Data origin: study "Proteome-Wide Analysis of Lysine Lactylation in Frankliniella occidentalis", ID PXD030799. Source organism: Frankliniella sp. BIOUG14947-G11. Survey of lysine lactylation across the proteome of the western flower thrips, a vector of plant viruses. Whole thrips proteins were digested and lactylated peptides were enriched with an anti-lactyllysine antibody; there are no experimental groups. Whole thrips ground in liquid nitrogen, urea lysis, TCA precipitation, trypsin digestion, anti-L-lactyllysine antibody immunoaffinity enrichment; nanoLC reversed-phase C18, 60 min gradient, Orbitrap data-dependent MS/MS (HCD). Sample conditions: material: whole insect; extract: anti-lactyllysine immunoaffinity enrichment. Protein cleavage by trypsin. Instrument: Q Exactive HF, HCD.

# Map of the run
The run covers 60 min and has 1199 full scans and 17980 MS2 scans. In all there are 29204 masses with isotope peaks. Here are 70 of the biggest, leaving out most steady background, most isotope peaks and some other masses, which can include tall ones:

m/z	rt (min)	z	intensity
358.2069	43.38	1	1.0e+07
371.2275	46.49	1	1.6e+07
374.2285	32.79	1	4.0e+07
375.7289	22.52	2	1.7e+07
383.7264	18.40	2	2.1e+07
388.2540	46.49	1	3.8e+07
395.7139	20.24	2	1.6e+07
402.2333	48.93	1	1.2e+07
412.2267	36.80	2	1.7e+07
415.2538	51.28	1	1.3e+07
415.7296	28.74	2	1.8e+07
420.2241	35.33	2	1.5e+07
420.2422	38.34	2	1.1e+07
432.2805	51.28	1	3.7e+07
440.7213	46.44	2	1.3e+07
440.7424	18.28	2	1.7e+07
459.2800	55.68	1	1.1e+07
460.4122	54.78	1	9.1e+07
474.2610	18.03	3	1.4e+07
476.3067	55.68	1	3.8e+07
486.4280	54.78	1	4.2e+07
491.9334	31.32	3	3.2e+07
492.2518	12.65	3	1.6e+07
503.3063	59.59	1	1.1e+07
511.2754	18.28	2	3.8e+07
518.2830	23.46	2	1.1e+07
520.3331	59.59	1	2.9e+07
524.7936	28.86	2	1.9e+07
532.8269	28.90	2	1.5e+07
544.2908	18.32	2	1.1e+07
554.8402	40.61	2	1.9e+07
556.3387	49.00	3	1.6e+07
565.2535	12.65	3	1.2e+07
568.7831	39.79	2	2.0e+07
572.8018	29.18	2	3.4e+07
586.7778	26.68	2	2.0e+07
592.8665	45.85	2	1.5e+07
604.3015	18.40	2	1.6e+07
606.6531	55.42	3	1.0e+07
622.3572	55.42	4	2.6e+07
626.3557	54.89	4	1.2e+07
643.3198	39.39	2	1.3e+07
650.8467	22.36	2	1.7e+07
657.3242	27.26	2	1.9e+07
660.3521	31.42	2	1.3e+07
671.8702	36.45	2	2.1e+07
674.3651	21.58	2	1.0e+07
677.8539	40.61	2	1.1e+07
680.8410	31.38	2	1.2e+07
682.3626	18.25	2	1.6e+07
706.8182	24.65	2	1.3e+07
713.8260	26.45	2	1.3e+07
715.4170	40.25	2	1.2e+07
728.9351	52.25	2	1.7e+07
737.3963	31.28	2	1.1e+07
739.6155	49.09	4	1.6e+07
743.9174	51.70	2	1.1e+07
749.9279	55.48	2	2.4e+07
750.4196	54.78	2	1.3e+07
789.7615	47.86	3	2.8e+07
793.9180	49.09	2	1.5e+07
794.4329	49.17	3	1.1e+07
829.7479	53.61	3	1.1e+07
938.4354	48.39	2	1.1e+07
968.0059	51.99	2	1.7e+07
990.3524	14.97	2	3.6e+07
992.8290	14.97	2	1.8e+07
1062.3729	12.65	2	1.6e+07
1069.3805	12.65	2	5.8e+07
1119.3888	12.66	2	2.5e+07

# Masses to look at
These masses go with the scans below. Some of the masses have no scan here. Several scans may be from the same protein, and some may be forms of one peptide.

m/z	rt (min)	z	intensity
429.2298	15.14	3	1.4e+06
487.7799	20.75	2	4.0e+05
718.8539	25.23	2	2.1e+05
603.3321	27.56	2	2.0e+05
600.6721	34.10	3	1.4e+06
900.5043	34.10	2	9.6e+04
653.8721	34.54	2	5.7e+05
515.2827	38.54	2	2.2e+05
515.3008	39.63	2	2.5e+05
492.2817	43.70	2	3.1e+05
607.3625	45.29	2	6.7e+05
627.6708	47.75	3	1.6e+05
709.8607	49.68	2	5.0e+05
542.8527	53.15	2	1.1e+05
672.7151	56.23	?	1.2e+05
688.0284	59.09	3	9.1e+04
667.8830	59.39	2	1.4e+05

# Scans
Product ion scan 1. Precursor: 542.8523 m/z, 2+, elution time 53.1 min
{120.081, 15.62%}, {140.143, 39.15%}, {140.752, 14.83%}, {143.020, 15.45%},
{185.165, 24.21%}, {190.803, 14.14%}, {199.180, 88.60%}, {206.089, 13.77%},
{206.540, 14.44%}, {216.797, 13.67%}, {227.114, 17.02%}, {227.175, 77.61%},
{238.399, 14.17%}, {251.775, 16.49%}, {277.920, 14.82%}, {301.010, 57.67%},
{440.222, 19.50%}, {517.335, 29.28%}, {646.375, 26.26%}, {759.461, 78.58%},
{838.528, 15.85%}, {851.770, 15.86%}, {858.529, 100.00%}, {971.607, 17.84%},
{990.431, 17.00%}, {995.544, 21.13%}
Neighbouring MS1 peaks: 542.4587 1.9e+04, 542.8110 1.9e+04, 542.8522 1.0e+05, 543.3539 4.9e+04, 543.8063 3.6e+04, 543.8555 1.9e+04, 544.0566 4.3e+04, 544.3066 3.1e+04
Peptide: ILVLELGK(lac)K
Reliability: 60%
Alternatives: ILVLELGKK(lac) [30%]
Marked peaks, assuming the first: {"858.529": "y7", "199.180": "a2", "759.461": "y6", "227.175": "b2", "517.335": "y4", "646.375": "y5", "971.607": "y8"}

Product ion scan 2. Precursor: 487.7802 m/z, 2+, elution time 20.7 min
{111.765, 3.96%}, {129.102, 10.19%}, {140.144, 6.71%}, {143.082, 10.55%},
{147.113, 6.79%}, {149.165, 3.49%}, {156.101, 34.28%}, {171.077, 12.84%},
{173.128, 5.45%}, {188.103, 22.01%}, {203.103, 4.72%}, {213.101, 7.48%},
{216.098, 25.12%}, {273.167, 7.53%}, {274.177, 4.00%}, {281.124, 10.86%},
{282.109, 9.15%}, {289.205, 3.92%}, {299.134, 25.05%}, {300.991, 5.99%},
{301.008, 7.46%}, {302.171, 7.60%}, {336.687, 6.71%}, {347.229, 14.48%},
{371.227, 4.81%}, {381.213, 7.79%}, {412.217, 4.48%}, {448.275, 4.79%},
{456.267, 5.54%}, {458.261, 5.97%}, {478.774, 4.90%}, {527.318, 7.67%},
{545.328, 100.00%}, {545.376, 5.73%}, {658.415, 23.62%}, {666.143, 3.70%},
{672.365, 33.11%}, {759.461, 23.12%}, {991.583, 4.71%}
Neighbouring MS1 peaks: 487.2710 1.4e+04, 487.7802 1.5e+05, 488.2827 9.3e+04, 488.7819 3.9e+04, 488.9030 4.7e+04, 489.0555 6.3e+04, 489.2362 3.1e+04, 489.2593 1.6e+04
Peptide: NTTIPTK(lac)K
Reliability: 90%
Alternatives: -
Marked peaks: {"545.328": "y4", "216.098": "b2", "299.134": "b3-H2O", "658.415": "y5", "759.461": "y6", "188.103": "a2", "347.229": "y2", "129.102": "y1-H2O", "527.318": "y4-H2O", "302.171": "int TK(lac)", "273.167": "y4(2+)", "147.113": "y1", "478.774": "p-H2O(2+)", "371.227": "y6-H2O(2+)", "448.275": "y3", "203.103": "int TT", "412.217": "b4-H2O", "274.177": "int TK(lac)-CO"}

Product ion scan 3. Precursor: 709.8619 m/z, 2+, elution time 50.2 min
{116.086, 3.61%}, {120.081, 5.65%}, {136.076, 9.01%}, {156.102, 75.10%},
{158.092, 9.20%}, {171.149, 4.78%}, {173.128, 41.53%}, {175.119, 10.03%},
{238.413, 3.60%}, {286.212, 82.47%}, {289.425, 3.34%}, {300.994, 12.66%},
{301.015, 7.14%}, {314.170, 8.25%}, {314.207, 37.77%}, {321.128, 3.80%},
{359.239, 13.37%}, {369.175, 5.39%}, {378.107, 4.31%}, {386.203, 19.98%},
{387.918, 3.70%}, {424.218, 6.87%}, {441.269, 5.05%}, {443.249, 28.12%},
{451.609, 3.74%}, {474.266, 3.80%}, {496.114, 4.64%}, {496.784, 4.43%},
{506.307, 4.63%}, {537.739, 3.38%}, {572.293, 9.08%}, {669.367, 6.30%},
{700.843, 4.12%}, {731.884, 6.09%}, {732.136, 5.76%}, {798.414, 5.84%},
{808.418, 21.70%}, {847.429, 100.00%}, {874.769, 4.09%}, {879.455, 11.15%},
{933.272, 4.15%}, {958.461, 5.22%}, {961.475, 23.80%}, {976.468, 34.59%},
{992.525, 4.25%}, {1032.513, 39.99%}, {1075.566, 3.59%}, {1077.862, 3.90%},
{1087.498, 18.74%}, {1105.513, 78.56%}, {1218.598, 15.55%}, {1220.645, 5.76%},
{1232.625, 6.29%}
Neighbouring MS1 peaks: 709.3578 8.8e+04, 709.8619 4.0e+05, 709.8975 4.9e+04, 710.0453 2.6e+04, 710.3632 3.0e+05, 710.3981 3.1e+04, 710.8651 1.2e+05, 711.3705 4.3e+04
Peptide: K(lac)LEEPFEDAIR
Reliability: 90%
Alternatives: -
Marked peaks: {"847.429": "y7", "286.212": "a2", "1105.513": "y9", "173.128": "a1", "314.207": "b2", "976.468": "y8", "443.249": "b3", "1087.498": "y9-H2O", "1218.598": "y10", "359.239": "y3", "175.119": "y1", "158.092": "y1-NH3", "572.293": "b4", "424.218": "y7(2+)", "120.081": "imm(F)", "958.461": "y8-H2O", "474.266": "y4"}

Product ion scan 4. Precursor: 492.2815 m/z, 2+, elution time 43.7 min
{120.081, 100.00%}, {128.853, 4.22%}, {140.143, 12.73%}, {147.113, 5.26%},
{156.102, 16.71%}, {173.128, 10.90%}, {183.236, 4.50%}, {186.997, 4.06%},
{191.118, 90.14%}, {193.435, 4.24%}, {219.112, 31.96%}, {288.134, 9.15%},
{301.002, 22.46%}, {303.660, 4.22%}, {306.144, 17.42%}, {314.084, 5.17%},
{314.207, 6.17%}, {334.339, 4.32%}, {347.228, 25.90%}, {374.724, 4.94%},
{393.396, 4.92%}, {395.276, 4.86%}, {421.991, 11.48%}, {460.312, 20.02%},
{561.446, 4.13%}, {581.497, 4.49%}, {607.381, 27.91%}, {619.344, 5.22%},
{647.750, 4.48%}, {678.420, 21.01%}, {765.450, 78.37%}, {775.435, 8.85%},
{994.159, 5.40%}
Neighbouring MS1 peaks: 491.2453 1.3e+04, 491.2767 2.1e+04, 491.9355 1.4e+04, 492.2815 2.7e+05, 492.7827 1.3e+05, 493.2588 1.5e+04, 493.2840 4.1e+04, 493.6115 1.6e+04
Peptide: AFSAFLK(lac)K
Reliability: 85%
Alternatives: AFSAFLKK(lac) [5%]
Marked peaks, assuming the first: {"120.081": "imm(F)", "191.118": "a2", "765.450": "y6", "219.112": "b2", "607.381": "y4", "347.228": "y2", "678.420": "y5", "460.312": "y3", "306.144": "b3", "288.134": "b3-H2O", "314.207": "int LK(lac)", "147.113": "y1"}

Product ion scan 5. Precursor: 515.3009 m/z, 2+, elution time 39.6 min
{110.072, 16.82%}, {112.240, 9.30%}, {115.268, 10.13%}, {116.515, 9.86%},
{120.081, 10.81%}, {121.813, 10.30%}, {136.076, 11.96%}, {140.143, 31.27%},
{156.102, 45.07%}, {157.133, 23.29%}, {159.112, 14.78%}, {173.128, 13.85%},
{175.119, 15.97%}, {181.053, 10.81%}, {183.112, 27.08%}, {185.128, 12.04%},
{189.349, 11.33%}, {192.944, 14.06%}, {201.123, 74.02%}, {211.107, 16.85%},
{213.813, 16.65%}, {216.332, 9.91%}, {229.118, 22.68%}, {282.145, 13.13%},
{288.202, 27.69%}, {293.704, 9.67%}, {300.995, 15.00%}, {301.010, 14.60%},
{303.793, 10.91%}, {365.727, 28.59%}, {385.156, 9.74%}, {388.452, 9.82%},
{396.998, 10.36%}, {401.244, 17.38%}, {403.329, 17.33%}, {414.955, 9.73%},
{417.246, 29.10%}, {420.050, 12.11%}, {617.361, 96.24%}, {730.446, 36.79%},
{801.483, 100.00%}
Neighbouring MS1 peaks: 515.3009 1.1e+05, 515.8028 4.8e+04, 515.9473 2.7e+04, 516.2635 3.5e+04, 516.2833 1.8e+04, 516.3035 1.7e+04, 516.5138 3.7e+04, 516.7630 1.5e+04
Peptide: EVALK(lac)ELR
Reliability: 90%
Alternatives: -
Marked peaks: {"801.483": "y6", "617.361": "y4", "201.123": "a2", "730.446": "y5", "417.246": "y3", "365.727": "y5(2+)", "288.202": "y2", "157.133": "int AL-CO", "229.118": "b2", "401.244": "y6(2+)", "211.107": "b2-H2O", "175.119": "y1", "282.145": "b3-H2O", "185.128": "int AL"}

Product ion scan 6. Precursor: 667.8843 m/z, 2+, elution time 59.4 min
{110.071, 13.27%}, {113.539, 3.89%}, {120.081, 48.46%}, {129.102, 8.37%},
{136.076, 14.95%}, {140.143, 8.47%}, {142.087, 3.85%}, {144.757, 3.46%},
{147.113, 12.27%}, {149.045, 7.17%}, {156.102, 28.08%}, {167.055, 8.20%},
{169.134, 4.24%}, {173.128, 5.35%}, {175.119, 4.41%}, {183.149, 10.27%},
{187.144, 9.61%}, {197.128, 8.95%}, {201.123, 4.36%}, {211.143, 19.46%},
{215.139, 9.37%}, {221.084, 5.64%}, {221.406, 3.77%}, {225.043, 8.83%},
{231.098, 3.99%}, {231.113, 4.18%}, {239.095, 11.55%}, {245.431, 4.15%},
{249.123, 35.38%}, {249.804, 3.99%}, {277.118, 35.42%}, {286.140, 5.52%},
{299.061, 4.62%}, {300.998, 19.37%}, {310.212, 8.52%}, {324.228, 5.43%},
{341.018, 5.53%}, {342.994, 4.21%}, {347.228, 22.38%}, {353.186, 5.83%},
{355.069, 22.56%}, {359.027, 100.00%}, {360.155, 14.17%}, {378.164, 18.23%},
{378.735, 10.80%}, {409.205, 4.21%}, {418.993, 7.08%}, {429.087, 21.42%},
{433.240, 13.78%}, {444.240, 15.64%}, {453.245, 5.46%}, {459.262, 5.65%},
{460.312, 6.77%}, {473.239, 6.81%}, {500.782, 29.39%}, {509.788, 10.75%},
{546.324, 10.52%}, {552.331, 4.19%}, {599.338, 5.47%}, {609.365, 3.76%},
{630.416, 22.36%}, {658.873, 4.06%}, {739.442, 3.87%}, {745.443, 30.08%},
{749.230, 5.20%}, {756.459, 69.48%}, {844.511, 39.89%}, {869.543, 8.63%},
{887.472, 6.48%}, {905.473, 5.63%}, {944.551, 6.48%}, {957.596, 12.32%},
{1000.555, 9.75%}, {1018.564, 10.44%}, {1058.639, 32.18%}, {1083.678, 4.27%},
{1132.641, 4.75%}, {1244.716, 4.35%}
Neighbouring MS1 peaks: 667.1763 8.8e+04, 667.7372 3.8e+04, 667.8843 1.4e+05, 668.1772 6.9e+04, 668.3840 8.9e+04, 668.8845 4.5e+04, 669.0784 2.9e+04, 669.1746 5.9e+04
Peptide: FETLVDGLIK(lac)K
Reliability: 90%
Alternatives: -
Marked peaks: {"120.081": "imm(F)", "844.511": "y7", "277.118": "b2", "249.123": "a2", "1058.639": "y9", "745.443": "y6", "347.228": "y2", "630.416": "y5", "378.164": "b3", "360.155": "b3-H2O", "957.596": "y8", "147.113": "y1", "129.102": "y1-H2O", "473.239": "b4-H2O", "460.312": "y3", "286.140": "int DGL", "658.873": "p-H2O(2+)"}

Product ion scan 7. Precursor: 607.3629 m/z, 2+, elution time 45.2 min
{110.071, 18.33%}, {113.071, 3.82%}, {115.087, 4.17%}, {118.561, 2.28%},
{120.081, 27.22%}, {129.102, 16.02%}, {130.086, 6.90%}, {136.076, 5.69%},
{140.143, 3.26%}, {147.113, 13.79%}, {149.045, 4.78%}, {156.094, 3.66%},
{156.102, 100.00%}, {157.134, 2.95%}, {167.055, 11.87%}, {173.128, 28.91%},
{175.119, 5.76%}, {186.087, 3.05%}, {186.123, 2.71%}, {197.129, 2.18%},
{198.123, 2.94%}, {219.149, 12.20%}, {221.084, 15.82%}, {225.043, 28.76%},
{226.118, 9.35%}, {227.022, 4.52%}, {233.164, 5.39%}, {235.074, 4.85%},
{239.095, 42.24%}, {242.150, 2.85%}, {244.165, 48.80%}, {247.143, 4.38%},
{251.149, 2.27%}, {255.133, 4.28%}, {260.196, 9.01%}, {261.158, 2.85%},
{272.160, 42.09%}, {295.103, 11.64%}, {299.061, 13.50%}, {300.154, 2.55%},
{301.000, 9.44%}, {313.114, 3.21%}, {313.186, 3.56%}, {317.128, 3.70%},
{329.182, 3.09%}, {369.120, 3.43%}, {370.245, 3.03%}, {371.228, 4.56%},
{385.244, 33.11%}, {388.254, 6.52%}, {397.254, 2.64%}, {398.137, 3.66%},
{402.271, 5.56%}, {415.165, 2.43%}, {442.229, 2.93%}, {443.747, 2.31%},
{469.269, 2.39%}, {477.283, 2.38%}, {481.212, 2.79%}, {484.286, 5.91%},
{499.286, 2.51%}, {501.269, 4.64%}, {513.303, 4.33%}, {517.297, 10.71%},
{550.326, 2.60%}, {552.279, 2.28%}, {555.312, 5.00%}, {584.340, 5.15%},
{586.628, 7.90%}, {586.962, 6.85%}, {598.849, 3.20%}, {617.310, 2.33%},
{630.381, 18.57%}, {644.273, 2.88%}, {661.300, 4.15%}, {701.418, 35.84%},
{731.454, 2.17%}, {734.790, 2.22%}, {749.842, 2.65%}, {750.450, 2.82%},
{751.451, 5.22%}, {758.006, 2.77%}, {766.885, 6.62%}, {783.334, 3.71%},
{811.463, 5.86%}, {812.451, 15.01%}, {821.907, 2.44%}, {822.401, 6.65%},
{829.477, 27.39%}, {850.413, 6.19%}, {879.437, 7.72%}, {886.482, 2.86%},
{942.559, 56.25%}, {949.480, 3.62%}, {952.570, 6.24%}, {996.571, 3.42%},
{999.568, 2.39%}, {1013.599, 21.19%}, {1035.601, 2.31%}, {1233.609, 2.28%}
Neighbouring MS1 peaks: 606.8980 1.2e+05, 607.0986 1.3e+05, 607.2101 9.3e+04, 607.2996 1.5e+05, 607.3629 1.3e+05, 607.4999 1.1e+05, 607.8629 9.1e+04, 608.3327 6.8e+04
Peptide: K(lac)ALQALEQLK
Reliability: 90%
Alternatives: -
Marked peaks: {"942.559": "y8", "244.165": "a2", "272.160": "b2", "701.418": "y6", "385.244": "b3", "173.128": "a1", "829.477": "y7", "1013.599": "y9", "630.381": "y5", "129.102": "y1-H2O", "812.451": "y7-NH3", "147.113": "y1", "517.297": "y4", "260.196": "y2", "130.086": "y1-NH3", "388.254": "y3", "811.463": "y7-H2O", "584.340": "b5", "371.228": "y3-NH3", "513.303": "b4", "255.133": "b2-NH3", "313.186": "int ALQ", "996.571": "y9-NH3", "598.849": "p-NH3(2+)", "370.245": "y3-H2O", "442.229": "int QALE", "242.150": "int LQ", "499.286": "y4-H2O"}

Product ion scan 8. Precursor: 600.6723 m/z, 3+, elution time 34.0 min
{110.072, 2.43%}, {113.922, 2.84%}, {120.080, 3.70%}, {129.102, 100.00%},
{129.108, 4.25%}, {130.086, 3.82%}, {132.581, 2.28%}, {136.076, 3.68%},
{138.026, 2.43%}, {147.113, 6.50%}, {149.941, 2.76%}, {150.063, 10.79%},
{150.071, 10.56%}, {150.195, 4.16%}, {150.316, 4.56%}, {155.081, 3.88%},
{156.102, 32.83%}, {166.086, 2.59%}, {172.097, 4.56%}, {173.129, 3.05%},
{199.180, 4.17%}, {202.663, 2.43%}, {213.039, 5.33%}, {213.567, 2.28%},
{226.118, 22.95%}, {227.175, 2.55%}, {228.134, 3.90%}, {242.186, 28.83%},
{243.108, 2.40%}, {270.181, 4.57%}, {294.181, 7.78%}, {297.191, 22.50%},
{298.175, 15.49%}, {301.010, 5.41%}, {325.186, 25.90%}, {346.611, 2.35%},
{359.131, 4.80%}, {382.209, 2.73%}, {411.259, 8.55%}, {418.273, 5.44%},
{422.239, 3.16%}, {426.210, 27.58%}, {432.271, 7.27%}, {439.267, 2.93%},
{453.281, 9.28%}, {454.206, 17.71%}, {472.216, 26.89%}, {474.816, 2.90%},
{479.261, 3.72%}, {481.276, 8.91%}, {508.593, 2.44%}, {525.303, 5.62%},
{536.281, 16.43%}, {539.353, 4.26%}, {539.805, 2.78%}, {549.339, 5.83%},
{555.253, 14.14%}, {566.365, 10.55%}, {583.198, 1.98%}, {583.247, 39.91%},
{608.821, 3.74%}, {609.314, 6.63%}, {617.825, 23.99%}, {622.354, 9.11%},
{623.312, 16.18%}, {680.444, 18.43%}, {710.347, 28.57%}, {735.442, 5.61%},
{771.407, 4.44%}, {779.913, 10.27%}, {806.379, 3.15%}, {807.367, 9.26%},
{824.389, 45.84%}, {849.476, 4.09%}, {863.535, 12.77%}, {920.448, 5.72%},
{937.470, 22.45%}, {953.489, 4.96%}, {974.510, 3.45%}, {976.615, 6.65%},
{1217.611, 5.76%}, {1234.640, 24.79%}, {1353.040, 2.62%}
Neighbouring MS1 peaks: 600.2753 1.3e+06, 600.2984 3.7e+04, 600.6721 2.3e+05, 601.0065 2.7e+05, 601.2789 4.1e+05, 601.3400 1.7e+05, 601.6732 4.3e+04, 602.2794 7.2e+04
Peptide: LKPGAVPK(lac)INSSGGQFK
Reliability: 90%
Alternatives: -
Marked peaks: {"129.102": "y1-H2O", "824.389": "y8", "242.186": "b2", "710.347": "y7", "325.186": "int PGAV", "1234.640": "y11", "617.825": "y11(2+)", "226.118": "int PGA", "937.470": "y9", "536.281": "y5", "623.312": "y6", "863.535": "b8", "566.365": "b6", "779.913": "y15(2+)", "807.367": "y8-NH3", "622.354": "int PGAVPK(lac)", "411.259": "int PK(lac)I", "294.181": "y2", "432.271": "b8(2+)", "976.615": "b9", "609.314": "y11-NH3(2+)", "147.113": "y1", "549.339": "b6-NH3", "1217.611": "y11-NH3", "920.448": "y9-NH3", "525.303": "int PK(lac)IN", "771.407": "y15-NH3(2+)", "228.134": "int GAV", "130.086": "y1-NH3", "608.821": "y11-H2O(2+)", "479.261": "y4", "120.080": "imm(F)", "422.239": "y3", "806.379": "y8-H2O", "243.108": "int GGQ"}

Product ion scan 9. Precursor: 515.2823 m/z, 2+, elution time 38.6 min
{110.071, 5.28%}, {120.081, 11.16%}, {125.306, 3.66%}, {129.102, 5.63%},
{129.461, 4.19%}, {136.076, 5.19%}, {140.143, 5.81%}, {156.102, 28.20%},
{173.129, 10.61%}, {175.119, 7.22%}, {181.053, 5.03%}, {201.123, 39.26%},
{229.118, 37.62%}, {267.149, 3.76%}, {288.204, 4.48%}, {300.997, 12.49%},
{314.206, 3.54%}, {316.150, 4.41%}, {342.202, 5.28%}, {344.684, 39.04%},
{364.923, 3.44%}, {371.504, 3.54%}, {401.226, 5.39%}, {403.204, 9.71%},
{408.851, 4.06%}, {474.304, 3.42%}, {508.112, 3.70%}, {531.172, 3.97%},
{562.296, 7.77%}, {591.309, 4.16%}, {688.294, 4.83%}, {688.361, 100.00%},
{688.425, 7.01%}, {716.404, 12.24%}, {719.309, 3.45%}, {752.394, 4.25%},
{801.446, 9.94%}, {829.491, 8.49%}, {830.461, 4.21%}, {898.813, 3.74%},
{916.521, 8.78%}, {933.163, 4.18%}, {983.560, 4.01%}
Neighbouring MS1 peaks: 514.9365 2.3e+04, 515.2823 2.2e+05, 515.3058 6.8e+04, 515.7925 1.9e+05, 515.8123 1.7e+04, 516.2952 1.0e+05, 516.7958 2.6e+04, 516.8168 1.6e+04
Peptide: DLLPSK(lac)ER
Reliability: 85%
Alternatives: -
Marked peaks: {"688.361": "y5", "201.123": "a2", "344.684": "y5(2+)", "229.118": "b2", "801.446": "y6", "175.119": "y1", "401.226": "y6(2+)", "342.202": "b3", "591.309": "y4", "314.206": "a3"}

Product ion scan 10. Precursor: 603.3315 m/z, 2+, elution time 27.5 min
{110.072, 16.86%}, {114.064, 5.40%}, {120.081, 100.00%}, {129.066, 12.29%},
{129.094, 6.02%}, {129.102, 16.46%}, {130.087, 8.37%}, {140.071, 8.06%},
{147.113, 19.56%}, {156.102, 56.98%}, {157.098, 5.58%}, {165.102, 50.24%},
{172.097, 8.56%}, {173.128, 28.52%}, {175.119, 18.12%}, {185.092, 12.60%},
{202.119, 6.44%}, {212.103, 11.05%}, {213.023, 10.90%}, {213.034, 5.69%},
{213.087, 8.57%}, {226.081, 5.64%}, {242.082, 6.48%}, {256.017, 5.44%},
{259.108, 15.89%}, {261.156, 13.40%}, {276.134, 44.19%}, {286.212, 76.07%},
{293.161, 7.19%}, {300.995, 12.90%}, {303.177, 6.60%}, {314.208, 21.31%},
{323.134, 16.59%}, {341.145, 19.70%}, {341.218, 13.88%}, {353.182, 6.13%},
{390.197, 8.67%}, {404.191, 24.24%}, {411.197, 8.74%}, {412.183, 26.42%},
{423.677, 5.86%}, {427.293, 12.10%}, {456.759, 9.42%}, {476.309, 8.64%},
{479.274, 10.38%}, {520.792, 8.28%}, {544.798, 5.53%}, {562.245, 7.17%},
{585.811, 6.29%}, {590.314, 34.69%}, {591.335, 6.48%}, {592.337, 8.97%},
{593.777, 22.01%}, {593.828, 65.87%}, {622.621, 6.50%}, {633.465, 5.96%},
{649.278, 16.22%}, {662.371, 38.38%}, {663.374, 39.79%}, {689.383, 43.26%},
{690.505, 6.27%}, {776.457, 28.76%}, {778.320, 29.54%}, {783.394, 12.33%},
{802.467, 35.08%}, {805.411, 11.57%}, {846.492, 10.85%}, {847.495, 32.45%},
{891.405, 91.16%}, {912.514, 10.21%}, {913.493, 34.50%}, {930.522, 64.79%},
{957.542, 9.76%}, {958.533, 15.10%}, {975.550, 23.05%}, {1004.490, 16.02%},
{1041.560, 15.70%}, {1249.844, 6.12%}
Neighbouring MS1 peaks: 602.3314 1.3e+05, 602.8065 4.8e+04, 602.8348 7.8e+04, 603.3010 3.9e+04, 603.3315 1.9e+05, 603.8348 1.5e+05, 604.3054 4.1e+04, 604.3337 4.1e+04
Peptide: FQQIVK(lac)ENK
Reliability: 90%
Alternatives: -
Marked peaks: {"120.081": "imm(F)", "930.522": "y7", "276.134": "b2", "689.383": "y5", "802.467": "y6", "590.314": "y4", "913.493": "y7-NH3", "404.191": "b3", "147.113": "y1", "129.102": "y1-H2O", "259.108": "b2-NH3", "1041.560": "y8-NH3", "341.218": "int QIV", "261.156": "y2", "912.514": "y7-H2O", "456.759": "y7-H2O(2+)", "390.197": "y3", "130.087": "y1-NH3", "520.792": "y8-H2O(2+)"}

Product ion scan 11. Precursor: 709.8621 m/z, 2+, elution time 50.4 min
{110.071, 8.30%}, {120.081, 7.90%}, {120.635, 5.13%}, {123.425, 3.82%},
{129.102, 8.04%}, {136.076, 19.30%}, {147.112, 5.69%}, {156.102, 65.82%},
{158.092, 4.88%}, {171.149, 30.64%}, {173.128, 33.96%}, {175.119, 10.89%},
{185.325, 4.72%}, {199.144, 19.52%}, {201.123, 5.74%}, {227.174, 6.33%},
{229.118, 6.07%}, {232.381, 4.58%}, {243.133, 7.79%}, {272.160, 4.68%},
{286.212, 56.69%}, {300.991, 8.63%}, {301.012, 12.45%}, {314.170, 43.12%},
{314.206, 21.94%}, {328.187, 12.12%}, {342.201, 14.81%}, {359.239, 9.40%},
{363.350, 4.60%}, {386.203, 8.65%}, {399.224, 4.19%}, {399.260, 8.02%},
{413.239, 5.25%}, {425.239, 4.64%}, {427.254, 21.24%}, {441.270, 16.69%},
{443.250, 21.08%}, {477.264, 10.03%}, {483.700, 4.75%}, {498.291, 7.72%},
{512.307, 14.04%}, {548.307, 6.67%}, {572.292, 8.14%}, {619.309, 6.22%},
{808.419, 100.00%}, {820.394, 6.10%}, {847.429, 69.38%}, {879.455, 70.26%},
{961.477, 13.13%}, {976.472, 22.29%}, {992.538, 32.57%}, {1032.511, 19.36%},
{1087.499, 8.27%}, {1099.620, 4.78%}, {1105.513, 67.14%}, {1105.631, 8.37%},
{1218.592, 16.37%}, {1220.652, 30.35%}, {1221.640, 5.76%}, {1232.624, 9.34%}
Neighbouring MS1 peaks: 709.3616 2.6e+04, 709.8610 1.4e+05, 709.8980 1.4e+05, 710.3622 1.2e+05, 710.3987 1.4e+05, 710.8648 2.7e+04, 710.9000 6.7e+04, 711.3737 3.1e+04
The same precursor as scan 3 and at about the same time. Shared peaks include that scan's b3, b4, y1, y3, y7, y8, y9 and y10.
Peptide: K(lac)LEEPFEDAIR
Reliability: 90%
Alternatives: -
Marked peaks: {"847.429": "y7", "1105.513": "y9", "286.212": "a2", "173.128": "a1", "976.472": "y8", "314.206": "b2", "443.250": "b3", "1218.592": "y10", "175.119": "y1", "359.239": "y3", "1087.499": "y9-H2O", "572.292": "b4", "120.081": "imm(F)", "158.092": "y1-NH3", "425.239": "b3-H2O"}

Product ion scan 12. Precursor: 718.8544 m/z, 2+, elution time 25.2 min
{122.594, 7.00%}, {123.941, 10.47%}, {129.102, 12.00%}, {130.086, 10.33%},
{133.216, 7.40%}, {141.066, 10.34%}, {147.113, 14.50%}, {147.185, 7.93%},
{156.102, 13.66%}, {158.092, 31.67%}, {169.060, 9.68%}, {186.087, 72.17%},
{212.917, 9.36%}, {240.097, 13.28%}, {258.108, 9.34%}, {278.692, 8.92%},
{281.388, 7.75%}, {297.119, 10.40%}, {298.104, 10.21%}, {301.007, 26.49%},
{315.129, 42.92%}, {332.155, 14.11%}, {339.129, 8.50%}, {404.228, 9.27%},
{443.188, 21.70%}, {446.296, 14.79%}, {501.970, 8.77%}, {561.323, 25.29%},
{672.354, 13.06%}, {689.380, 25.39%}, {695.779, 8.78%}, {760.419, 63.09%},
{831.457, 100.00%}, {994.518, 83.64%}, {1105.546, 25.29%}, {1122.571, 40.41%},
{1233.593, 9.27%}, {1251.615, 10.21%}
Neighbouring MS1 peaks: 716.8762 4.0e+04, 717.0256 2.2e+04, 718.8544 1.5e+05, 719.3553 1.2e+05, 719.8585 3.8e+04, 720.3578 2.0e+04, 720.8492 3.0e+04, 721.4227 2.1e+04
Peptide: NAEQYAAQDK(lac)VK
Reliability: 90%
Alternatives: -
Marked peaks: {"831.457": "y7", "994.518": "y8", "186.087": "b2", "760.419": "y6", "315.129": "b3", "1122.571": "y9", "158.092": "a2", "689.380": "y5", "561.323": "y4", "1105.546": "y9-NH3", "443.188": "b4", "446.296": "y3", "147.113": "y1", "240.097": "int EQ-H2O", "672.354": "y5-NH3", "129.102": "y1-H2O", "297.119": "b3-H2O", "130.086": "y1-NH3", "298.104": "b3-NH3", "1251.615": "y10", "169.060": "b2-NH3", "258.108": "int EQ"}

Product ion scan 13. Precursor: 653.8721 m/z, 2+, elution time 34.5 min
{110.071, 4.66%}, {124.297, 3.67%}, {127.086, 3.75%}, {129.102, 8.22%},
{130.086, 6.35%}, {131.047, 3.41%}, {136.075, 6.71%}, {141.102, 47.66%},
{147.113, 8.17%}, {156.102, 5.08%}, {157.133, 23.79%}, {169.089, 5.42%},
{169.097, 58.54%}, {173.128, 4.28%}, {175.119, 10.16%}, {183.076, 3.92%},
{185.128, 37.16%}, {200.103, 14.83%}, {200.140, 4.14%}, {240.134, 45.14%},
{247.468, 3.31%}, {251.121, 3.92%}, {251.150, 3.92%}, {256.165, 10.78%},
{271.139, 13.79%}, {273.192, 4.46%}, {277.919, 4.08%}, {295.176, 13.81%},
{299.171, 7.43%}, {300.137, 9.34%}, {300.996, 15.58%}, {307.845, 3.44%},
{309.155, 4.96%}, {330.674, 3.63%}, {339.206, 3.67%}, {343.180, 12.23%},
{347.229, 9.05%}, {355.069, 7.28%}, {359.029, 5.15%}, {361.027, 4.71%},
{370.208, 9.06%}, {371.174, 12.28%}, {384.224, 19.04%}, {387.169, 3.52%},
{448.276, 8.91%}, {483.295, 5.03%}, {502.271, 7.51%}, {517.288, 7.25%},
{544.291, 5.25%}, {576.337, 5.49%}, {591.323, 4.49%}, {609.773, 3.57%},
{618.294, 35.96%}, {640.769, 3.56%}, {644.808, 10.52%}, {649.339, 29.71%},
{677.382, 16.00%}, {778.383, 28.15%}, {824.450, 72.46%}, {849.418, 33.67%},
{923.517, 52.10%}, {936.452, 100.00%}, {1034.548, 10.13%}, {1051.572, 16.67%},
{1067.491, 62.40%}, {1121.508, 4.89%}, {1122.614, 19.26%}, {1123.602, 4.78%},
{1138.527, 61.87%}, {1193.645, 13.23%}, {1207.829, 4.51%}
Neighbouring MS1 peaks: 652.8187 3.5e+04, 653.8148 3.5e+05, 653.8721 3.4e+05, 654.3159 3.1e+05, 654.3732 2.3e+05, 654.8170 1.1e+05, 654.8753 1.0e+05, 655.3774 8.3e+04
Peptide: IAAQVFTQTK(lac)K
Reliability: 90%
Alternatives: -
Marked peaks: {"824.450": "y6", "923.517": "y7", "185.128": "b2", "157.133": "a2", "1122.614": "y9", "384.224": "b4", "1051.572": "y8", "677.382": "y5", "271.139": "int AAQ", "1193.645": "y10", "256.165": "b3", "1034.548": "y8-NH3", "370.208": "int AAQV", "347.229": "y2", "448.276": "y3", "129.102": "y1-H2O", "147.113": "y1", "299.171": "int AQV", "517.288": "y8-H2O(2+)", "130.086": "y1-NH3", "576.337": "y4", "483.295": "b5"}

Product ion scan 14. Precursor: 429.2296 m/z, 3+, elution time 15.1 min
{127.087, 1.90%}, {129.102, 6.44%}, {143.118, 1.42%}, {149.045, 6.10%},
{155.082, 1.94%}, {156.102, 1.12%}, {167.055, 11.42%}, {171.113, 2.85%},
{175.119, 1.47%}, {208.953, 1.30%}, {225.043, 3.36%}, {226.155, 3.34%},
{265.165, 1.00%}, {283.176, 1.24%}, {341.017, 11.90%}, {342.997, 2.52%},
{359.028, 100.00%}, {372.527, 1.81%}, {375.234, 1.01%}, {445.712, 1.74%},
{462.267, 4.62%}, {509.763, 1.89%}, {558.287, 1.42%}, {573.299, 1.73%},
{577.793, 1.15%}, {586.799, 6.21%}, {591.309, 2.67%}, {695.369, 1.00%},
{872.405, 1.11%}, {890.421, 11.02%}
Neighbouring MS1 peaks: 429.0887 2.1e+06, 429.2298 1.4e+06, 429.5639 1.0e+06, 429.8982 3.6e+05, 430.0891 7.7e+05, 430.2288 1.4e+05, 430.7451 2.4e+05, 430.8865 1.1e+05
Peptide: LGPKPSDESK(lac)R
Reliability: 90%
Alternatives: -
Marked peaks: {"890.421": "y7", "586.799": "y10(2+)", "462.267": "y3", "171.113": "b2", "591.309": "y4", "509.763": "y8(2+)", "372.527": "y9(3+)", "445.712": "y7(2+)", "573.299": "y4-H2O", "175.119": "y1", "558.287": "y9(2+)", "143.118": "a2", "283.176": "int GPK", "577.793": "y10-H2O(2+)", "872.405": "y7-H2O", "375.234": "y2", "695.369": "b7"}

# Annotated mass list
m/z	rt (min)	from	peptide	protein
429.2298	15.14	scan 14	LGPKPSDESK(lac)R	Muscle-specific protein 20 (A0A6J1T7Z0)
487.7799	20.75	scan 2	NTTIPTK(lac)K	Heat shock 70 kDa protein cognate 5 (A0A6J1SSU2)
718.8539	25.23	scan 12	NAEQYAAQDK(lac)VK	Heat shock 70 kDa protein cognate 5 (A0A6J1SSU2)
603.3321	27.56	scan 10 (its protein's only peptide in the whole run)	FQQIVK(lac)ENK	glutathione transferase (A0A6J1S4H8) (rests on one peptide)
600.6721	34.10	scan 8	LKPGAVPK(lac)INSSGGQFK	Muscle-specific protein 20 (A0A6J1T7Z0)
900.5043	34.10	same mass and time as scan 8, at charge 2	LKPGAVPK(lac)INSSGGQFK	Muscle-specific protein 20 (A0A6J1T7Z0)
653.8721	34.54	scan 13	IAAQVFTQTK(lac)K	40S ribosomal protein S19 (A0A6J1T282)
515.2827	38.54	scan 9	DLLPSK(lac)ER	Retinaldehyde-binding protein 1 isoform X1 (A0A9C6UBA8)
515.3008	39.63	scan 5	EVALK(lac)ELR	Retinaldehyde-binding protein 1 isoform X1 (A0A9C6UBA8)
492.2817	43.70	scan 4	AFSAFLK(lac)K (site uncertain)	40S ribosomal protein S19 (A0A6J1T282)
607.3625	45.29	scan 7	K(lac)ALQALEQLK	40S ribosomal protein S19 (A0A6J1T282)
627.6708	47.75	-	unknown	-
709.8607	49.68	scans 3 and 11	K(lac)LEEPFEDAIR	Muscle-specific protein 20 (A0A6J1T7Z0)
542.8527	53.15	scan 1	ILVLELGK(lac)K (site uncertain)	Retinaldehyde-binding protein 1 isoform X1 (A0A9C6UBA8)
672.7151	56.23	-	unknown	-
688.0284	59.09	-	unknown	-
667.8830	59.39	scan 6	FETLVDGLIK(lac)K	Heat shock 70 kDa protein cognate 5 (A0A6J1SSU2)

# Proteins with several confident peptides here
- Scans 1, 5 and 9: 3 peptides of Retinaldehyde-binding protein 1 isoform X1 (LOC113208620, A0A9C6UBA8, Frankliniella occidentalis). These scans cover residues 52-59, 126-133 and 154-162 of its 334 residues.
- Scans 2, 6 and 12: 3 peptides of Heat shock 70 kDa protein cognate 5 (LOC113210248, A0A6J1SSU2, Frankliniella occidentalis). These scans cover residues 350-360, 460-467 and 563-574 of its 690 residues.
- Scans 3, 8, 11 and 14: 3 peptides of Muscle-specific protein 20 (LOC113213987, A0A6J1T7Z0, Frankliniella occidentalis). These scans cover residues 34-44, 56-72 and 132-142 of its 183 residues.
- Scans 4, 7 and 13: 3 peptides of 40S ribosomal protein S19 (LOC113210823, A0A6J1T282, Frankliniella occidentalis). These scans cover residues 17-24, 102-111 and 133-143 of its 167 residues.